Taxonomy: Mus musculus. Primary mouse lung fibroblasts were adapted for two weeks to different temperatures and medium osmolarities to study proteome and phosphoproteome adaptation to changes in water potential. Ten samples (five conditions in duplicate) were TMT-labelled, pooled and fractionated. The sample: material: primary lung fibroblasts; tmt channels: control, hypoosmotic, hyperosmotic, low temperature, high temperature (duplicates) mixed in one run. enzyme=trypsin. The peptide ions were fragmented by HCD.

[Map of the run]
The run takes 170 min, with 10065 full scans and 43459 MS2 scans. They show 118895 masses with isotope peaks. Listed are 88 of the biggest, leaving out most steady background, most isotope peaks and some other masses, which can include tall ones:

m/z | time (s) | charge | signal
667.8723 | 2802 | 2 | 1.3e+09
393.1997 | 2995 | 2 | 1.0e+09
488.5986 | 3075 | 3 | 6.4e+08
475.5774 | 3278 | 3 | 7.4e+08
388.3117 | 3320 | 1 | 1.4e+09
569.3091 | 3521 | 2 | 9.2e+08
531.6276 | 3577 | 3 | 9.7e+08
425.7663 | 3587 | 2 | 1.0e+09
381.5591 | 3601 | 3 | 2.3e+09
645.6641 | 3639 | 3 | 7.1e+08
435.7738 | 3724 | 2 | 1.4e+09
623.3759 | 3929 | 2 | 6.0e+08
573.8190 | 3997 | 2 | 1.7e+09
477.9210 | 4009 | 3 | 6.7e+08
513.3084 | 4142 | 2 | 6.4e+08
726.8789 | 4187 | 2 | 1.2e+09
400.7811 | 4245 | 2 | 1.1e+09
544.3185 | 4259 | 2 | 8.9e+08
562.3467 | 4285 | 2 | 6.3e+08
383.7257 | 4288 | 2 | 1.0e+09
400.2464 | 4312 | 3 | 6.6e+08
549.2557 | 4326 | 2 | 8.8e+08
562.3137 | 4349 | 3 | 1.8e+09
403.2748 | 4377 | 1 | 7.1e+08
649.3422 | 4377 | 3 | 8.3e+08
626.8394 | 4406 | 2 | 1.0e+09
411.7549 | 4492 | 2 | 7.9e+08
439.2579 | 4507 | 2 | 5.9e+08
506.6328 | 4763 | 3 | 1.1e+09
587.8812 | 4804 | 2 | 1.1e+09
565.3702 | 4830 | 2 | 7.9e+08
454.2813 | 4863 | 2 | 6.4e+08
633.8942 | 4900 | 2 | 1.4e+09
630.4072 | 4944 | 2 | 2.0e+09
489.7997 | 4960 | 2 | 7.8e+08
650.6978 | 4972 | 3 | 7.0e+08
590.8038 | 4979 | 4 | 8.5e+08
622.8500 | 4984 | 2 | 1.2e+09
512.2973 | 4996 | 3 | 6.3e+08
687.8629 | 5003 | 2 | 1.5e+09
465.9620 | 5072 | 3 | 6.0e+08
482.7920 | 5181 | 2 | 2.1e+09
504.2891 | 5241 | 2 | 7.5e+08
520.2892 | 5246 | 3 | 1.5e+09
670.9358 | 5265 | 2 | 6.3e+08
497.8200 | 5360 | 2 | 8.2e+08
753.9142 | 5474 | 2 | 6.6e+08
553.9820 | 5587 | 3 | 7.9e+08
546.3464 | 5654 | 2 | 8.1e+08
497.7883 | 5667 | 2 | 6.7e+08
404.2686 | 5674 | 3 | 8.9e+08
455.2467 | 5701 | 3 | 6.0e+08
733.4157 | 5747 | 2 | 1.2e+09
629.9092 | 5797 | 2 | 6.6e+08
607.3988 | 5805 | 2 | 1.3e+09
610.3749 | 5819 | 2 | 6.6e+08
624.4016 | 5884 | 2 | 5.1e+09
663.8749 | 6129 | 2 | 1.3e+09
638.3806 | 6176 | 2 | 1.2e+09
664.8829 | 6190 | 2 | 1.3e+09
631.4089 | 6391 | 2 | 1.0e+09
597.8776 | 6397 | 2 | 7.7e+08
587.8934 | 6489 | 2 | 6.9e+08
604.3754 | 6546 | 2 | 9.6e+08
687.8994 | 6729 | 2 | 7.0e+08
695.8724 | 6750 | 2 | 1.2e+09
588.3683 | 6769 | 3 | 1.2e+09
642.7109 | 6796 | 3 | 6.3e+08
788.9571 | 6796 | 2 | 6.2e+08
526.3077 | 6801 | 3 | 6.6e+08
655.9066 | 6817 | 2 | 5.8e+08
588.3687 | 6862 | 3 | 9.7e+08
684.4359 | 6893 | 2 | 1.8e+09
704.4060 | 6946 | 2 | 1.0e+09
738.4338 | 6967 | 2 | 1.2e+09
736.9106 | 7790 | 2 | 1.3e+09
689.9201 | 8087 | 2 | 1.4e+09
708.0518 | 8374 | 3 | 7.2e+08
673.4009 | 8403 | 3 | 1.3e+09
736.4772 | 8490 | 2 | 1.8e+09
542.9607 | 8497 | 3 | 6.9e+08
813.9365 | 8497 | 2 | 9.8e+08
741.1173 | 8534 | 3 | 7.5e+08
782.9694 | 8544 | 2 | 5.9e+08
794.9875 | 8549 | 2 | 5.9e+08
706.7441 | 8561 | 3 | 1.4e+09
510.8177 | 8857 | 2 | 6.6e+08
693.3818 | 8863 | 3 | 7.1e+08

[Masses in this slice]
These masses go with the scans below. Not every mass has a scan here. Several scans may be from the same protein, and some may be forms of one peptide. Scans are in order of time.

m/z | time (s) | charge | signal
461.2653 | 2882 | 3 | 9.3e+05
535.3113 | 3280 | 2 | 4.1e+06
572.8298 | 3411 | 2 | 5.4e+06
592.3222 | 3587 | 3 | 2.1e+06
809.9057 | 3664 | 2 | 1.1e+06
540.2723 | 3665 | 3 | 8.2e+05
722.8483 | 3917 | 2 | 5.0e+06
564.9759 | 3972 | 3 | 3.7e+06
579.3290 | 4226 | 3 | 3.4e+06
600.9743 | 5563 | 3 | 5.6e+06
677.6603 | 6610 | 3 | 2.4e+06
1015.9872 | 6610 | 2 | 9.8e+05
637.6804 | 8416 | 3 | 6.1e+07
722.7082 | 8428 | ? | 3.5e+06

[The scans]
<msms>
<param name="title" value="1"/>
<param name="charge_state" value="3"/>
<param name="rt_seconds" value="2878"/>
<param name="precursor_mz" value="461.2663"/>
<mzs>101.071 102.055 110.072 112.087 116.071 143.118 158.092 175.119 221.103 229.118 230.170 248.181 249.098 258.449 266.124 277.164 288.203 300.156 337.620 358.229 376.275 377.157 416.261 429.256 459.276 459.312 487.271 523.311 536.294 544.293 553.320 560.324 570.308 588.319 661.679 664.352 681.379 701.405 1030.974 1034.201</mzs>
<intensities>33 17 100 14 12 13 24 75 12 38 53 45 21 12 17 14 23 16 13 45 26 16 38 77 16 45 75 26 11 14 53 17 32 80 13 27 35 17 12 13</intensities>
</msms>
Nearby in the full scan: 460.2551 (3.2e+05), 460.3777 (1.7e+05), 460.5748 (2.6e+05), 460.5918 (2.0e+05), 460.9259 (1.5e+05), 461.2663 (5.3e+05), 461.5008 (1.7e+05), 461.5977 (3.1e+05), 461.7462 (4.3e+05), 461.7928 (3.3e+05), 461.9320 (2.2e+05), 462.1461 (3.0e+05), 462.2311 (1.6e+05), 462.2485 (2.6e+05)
Annotated peaks: immonium Q 101.071 | immonium E 102.055 | immonium H 110.072 | immonium R-NH3 112.087 | y1-NH3 158.092 | y1 175.119 | intact tag 230.170 | internal QH 266.124 | y4^2+ 277.164 | y2 288.203 | b1 358.229 | y3 416.261 | a2 459.276 | b2 487.271 | y4-NH3 536.294 | y4 553.320 | a3 560.324 | b3-H2O 570.308 | b3 588.319 | y5-NH3 664.352 | y5 681.379 | b4 701.405
What it could be:
  [TMT6plex]-QETIQHQLR, 0.90
Source protein: Intraflagellar transport protein 81 homolog (Ift81, O35594)

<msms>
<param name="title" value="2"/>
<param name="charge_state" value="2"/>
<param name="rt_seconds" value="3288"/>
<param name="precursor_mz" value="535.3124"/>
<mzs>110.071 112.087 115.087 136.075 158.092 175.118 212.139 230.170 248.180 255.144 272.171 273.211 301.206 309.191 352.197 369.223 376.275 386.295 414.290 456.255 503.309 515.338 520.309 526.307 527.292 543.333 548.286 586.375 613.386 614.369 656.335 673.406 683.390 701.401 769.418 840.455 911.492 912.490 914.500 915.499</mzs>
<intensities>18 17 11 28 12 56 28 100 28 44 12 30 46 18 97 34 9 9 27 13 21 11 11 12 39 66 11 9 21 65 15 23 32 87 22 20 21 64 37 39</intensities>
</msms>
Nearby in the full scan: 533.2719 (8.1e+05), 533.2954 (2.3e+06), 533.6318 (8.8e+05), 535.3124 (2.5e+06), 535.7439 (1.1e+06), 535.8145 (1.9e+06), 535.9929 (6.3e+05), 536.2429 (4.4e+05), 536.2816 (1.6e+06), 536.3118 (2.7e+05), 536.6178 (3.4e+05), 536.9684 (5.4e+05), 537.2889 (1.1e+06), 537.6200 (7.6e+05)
Annotated peaks: immonium R-NH3 112.087 | y1-NH3 158.092 | y1 175.118 | intact tag 230.170 | y2-NH3 255.144 | y2 272.171 | a1 273.211 | b1 301.206 | y3-NH3 352.197 | y3 369.223 | a2 386.295 | b2 414.290 | y4 456.255 | a3 515.338 | precursor-H2O^2+ 526.307 | y5 527.292 | b3 543.333 | a4 586.375 | b4 614.369 | y6 656.335 | a5 673.406 | b5-H2O 683.390 | b5 701.401 | y7 769.418
What it could be:
  [TMT6plex]-ALEASPPR, 0.99
Source protein: Sodium-independent sulfate anion transporter (Slc26a11, Q80ZD3)

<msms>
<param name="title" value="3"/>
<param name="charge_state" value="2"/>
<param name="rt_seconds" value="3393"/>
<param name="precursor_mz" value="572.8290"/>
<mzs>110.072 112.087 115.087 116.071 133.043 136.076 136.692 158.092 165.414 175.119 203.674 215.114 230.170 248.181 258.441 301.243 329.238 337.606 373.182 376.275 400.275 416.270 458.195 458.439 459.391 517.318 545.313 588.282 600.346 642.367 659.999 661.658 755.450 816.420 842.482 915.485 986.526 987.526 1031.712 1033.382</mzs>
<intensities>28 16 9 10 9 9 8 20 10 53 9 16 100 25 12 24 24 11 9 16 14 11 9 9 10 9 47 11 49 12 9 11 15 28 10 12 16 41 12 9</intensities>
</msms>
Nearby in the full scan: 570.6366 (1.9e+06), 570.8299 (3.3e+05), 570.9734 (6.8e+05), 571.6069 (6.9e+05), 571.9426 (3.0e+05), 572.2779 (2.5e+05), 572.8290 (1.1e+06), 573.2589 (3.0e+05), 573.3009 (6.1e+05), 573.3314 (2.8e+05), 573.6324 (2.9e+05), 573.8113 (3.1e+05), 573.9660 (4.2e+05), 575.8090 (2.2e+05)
Annotated peaks: immonium R-NH3 112.087 | y1-NH3 158.092 | y1 175.119 | y2-NH3 215.114 | intact tag 230.170 | a1 301.243 | b1 329.238 | y4-NH3 373.182 | b2 416.270 | a3 517.318 | b3 545.313 | y6 600.346 | b4 642.367 | b5 755.450 | y8 816.420 | b6 842.482
What it could be:
  [TMT6plex]-VSEPISAGR, 0.99
Source protein: ABI family member 3 binding protein (Abi3bp, A0A338P6S8)

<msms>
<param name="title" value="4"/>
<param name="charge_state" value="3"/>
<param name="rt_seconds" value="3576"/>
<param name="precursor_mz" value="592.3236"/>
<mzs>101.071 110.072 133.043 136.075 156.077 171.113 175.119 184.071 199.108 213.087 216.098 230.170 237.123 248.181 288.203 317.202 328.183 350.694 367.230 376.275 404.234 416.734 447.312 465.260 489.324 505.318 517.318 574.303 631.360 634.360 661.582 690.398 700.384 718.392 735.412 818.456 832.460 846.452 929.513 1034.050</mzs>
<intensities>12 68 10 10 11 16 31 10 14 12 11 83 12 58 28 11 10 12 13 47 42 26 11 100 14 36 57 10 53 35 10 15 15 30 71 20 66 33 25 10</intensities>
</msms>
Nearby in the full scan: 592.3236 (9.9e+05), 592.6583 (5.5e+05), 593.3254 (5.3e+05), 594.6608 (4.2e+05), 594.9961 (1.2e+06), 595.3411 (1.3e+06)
Annotated peaks: immonium Q 101.071 | internal PT-CO 171.113 | internal PT 199.108 | internal SQ 216.098 | intact tag 230.170 | b1 317.202 | y1 376.275 | b2 404.234 | y5^2+ 416.734 | y6^2+ 465.260 | a3 489.324 | y2 505.318 | b3 517.318 | b4 631.360 | y3 634.360 | a5 690.398 | b5-H2O 700.384 | b5 718.392 | y4 735.412 | a6 818.456 | y5 832.460 | b6 846.452 | y6 929.513
What it could be:
  [TMT6plex]-SSLNSQPPTEEK[TMT6plex], 0.99
Source protein: E3 ubiquitin-protein ligase MYCBP2 (Mycbp2, Q7TPH6)

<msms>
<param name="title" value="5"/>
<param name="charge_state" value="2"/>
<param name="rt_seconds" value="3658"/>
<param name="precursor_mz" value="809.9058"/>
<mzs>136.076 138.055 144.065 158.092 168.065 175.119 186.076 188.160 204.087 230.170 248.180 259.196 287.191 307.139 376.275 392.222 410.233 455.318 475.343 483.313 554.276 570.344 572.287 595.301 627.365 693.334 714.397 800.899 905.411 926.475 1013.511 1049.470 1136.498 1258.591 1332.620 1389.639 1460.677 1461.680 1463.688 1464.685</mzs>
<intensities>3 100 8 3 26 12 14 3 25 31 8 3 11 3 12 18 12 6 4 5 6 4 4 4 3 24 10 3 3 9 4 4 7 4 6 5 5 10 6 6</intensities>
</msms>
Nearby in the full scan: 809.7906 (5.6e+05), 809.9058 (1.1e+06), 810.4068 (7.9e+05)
Annotated peaks: y1-NH3 158.092 | y1 175.119 | intact tag 230.170 | a1 259.196 | b1 287.191 | a3 455.318 | b3 483.313 | b4 570.344 | b5 627.365 | y6 693.334 | b6 714.397 | precursor-H2O^2+ 800.899 | y8 905.411 | b8 926.475 | b9 1013.511 | y10 1049.470 | y11 1136.498 | b11 1258.591 | y13 1332.620
What it could be:
  [TMT6plex]-GPVSGSPDSMNVSR, 0.99
Source protein: Inhibitor of nuclear factor kappa-B kinase subunit beta (Ikbkb, O88351)

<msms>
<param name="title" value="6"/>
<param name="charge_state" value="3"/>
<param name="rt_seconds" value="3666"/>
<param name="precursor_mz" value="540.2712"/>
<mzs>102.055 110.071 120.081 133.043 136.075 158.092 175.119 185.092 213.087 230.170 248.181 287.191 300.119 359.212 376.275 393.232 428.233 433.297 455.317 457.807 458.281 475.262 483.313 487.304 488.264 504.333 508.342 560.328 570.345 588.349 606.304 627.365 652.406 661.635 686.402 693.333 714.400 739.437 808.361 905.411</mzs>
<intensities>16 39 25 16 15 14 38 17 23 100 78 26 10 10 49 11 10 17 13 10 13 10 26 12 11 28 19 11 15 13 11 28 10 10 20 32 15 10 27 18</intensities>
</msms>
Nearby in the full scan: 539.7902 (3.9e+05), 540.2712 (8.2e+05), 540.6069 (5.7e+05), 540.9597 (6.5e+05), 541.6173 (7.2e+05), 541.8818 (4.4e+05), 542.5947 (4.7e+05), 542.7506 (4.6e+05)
The same neutral mass as scan 5, in a different charge state and at about the same time. Shared peaks include that scan's b1, b3, b4, b5, b6, y1, y6 and y8.
Annotated peaks: y1-NH3 158.092 | y1 175.119 | intact tag 230.170 | b1 287.191 | internal SPD 300.119 | a3 455.317 | y4 475.262 | b3 483.313 | b4 570.345 | y5 606.304 | b5 627.365 | a6 686.402 | y6 693.333 | b6 714.400 | y7 808.361 | y8 905.411
What it could be:
  [TMT6plex]-GPVSGSPDSMNVSR, 0.99
Source protein: Inhibitor of nuclear factor kappa-B kinase subunit beta (Ikbkb, O88351)

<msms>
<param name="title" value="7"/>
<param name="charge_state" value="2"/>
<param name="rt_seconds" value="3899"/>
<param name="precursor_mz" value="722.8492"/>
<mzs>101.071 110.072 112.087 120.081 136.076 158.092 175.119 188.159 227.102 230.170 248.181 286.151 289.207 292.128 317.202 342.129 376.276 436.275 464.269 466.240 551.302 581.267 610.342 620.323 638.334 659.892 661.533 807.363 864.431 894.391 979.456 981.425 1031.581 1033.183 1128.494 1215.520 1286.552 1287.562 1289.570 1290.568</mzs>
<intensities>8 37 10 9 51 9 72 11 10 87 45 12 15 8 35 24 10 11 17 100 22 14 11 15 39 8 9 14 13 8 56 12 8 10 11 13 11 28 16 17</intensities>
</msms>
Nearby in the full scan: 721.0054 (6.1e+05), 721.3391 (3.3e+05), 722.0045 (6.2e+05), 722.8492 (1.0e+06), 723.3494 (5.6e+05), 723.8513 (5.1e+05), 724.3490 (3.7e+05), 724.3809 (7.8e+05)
Annotated peaks: immonium Q 101.071 | immonium R-NH3 112.087 | immonium F 120.081 | immonium Y 136.076 | y1-NH3 158.092 | y1 175.119 | internal PE 227.102 | intact tag 230.170 | y2-NH3 286.151 | a1 289.207 | internal YQ 292.128 | b1 317.202 | internal PED 342.129 | a2 436.275 | b2 464.269 | y3 466.240 | b3 551.302 | y4 581.267 | a4 610.342 | b4-H2O 620.323 | b4 638.334 | y6 807.363 | b6 864.431 | y7 894.391 | b7 979.456 | y8 981.425 | y9 1128.494
What it could be:
  [TMT6plex]-SFSSPEDYQR, 0.99
Source protein: RNA-binding protein 7 (Rbm7, Q9CQT2)

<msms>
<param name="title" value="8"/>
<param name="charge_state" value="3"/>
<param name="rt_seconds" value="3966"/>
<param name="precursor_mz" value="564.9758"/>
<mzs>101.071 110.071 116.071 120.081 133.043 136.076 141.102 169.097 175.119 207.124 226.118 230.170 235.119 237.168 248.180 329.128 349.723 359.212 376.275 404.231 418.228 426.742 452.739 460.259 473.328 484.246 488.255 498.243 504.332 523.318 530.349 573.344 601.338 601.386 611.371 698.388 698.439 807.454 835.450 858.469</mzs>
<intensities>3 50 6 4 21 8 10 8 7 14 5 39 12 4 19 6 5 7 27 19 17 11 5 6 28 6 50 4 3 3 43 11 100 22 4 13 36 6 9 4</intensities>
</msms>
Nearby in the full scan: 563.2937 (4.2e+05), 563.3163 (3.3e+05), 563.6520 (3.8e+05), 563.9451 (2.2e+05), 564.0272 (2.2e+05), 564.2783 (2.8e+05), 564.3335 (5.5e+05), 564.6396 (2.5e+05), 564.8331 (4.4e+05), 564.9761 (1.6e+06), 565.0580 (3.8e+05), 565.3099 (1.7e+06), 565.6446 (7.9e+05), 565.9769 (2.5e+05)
Annotated peaks: immonium H 110.071 | immonium C(cam) 133.043 | internal PA-CO 141.102 | internal PA 169.097 | internal PH-CO 207.124 | internal PAG 226.118 | intact tag 230.170 | internal PH 235.119 | y2^2+ 237.168 | internal C[Carbamidomethyl]PA 329.128 | y5^2+ 349.723 | b1 359.212 | y1 376.275 | b5^2+ 418.228 | a2 460.259 | y2 473.328 | b2 488.255 | b6^2+ 498.243 | y3 530.349 | a3 573.344 | b3 601.338 | y4 601.386 | b4 698.388 | y5 698.439 | a5 807.454 | b5 835.450 | y6 858.469
What it could be:
  [TMT6plex]-EELPHC[Carbamidomethyl]PAGPK[TMT6plex], 0.99
Source protein: E3 ubiquitin-protein ligase MYCBP2 (Mycbp2, Q7TPH6)

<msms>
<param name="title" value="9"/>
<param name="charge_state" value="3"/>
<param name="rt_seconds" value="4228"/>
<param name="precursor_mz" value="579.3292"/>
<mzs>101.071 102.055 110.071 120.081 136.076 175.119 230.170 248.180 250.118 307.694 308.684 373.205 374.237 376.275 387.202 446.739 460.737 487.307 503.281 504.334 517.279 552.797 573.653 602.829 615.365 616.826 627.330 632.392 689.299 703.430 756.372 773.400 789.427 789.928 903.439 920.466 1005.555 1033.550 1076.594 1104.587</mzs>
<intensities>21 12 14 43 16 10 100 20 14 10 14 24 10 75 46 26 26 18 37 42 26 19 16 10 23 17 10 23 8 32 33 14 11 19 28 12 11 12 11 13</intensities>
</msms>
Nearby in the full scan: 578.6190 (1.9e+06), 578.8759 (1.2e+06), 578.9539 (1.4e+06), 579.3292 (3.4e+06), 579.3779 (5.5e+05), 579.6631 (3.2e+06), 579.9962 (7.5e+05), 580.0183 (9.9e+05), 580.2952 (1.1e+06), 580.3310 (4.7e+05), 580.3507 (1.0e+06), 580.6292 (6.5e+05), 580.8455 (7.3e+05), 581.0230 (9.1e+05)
Annotated peaks: immonium Q 101.071 | immonium E 102.055 | immonium F 120.081 | intact tag 230.170 | y1 376.275 | b4^2+ 387.202 | b5^2+ 460.737 | y2-NH3 487.307 | y2 504.334 | b6^2+ 517.279 | b7^2+ 552.797 | precursor-NH3^3+ 573.653 | y8-NH3^2+ 602.829 | y3-NH3 615.365 | b8^2+ 616.826 | b3-NH3 627.330 | y3 632.392 | y4 703.430 | b4-NH3 756.372 | b4 773.400 | b5-NH3 903.439 | b5 920.466 | a6 1005.555 | b6 1033.550 | a7 1076.594 | b7 1104.587
What it could be:
  [TMT6plex]-EREEFLAQQK[TMT6plex], 0.98
Source protein: Intraflagellar transport protein 81 homolog (Ift81, O35594)

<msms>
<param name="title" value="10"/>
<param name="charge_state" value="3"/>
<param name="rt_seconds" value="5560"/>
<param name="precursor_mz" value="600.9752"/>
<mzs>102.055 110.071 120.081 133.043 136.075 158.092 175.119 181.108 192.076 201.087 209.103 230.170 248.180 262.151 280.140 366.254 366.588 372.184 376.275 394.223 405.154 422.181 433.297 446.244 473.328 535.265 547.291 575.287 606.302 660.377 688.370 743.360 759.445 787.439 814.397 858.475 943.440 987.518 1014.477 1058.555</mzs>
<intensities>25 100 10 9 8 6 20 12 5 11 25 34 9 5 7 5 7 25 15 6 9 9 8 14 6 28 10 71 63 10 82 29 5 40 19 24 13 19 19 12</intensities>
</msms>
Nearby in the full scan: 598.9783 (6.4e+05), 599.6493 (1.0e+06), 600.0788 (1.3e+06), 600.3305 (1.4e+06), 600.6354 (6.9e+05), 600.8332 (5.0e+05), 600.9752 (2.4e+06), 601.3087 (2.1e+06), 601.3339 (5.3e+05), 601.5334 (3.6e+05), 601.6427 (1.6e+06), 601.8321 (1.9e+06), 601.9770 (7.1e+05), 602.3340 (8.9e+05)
Annotated peaks: immonium E 102.055 | immonium H 110.071 | immonium C(cam) 133.043 | y1-NH3 158.092 | y1 175.119 | internal AH-CO 181.108 | internal AE 201.087 | internal AH 209.103 | intact tag 230.170 | y2 262.151 | internal AHA 280.140 | y6^2+ 372.184 | y3-NH3 405.154 | y3 422.181 | b2 446.244 | y4 535.265 | a3 547.291 | b3 575.287 | y5 606.302 | a4 660.377 | b4 688.370 | y6 743.360 | a5 759.445 | b5 787.439 | y7 814.397 | b6 858.475 | y8 943.440 | b7 987.518 | y9 1014.477 | b8 1058.555
What it could be:
  [TMT6plex]-SEELVAEAHALC[Carbamidomethyl]SR, 0.99
Source protein: Inhibitor of nuclear factor kappa-B kinase subunit beta (Ikbkb, O88351)

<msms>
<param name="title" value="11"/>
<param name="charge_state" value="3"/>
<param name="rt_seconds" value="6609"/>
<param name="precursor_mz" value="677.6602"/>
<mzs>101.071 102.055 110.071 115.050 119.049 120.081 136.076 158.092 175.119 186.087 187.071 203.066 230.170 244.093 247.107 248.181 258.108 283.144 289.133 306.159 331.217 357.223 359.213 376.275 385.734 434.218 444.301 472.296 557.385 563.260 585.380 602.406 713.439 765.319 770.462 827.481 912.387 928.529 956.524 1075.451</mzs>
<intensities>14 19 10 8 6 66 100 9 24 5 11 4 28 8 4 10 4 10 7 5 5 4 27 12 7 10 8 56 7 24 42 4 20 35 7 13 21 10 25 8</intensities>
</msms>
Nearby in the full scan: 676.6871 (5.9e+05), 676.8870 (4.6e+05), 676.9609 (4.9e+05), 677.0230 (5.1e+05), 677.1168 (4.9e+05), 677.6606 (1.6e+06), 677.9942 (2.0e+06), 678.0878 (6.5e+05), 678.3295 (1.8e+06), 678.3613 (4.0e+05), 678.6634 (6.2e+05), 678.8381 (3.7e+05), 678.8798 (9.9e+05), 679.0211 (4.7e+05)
Annotated peaks: immonium Q 101.071 | immonium E 102.055 | internal GG 115.050 | immonium F 120.081 | immonium Y 136.076 | y1-NH3 158.092 | y1 175.119 | internal QG 186.087 | internal GE 187.071 | internal SD 203.066 | intact tag 230.170 | internal GGE 244.093 | internal EQ 258.108 | y2-NH3 289.133 | y2 306.159 | a1 331.217 | b1 359.213 | y3 434.218 | a2 444.301 | b2 472.296 | a3 557.385 | y4 563.260 | b3 585.380 | b4 713.439 | y6 765.319 | b5 770.462 | b6 827.481 | y7 912.387 | a7 928.529 | b7 956.524 | y8 1075.451
What it could be:
  [TMT6plex]-ELIQGGEYFSDEQMR, 0.99
Source protein: Coiled-coil domain-containing protein 97 (Ccdc97, Q9DBT3)

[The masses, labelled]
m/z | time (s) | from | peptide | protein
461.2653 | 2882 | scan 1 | [TMT6plex]-QETIQHQLR | Ift81
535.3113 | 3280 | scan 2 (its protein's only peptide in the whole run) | [TMT6plex]-ALEASPPR | Slc26a11 (rests on one peptide)
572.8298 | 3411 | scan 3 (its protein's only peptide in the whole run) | [TMT6plex]-VSEPISAGR | Abi3bp (rests on one peptide)
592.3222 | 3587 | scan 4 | [TMT6plex]-SSLNSQPPTEEK[TMT6plex] | Mycbp2
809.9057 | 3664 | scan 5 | [TMT6plex]-GPVSGSPDSMNVSR | Ikbkb
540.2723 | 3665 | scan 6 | [TMT6plex]-GPVSGSPDSMNVSR | Ikbkb
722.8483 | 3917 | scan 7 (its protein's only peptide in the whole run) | [TMT6plex]-SFSSPEDYQR | Rbm7 (rests on one peptide)
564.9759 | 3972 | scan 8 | [TMT6plex]-EELPHC[Carbamidomethyl]PAGPK[TMT6plex] | Mycbp2
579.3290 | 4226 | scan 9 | [TMT6plex]-EREEFLAQQK[TMT6plex] | Ift81
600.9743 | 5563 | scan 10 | [TMT6plex]-SEELVAEAHALC[Carbamidomethyl]SR | Ikbkb
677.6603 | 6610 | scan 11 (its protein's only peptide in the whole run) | [TMT6plex]-ELIQGGEYFSDEQMR | Ccdc97 (rests on one peptide)
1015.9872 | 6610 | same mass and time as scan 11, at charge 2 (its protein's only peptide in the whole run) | [TMT6plex]-ELIQGGEYFSDEQMR | Ccdc97 (rests on one peptide)
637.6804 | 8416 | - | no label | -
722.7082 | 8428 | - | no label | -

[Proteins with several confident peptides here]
- Scans 1 and 9: 2 peptides of Intraflagellar transport protein 81 homolog (Ift81, O35594). These scans cover residues 217-226 and 439-447 of its 676 residues.
- Scans 4 and 8: 2 peptides of E3 ubiquitin-protein ligase MYCBP2 (Mycbp2, Q7TPH6). These scans cover residues 3142-3153 and 4704-4714 of its 4749 residues.
- Scans 5, 6 and 10: 2 peptides of Inhibitor of nuclear factor kappa-B kinase subunit beta (Ikbkb, O88351). These scans cover residues 667-680 and 705-718 of its 757 residues.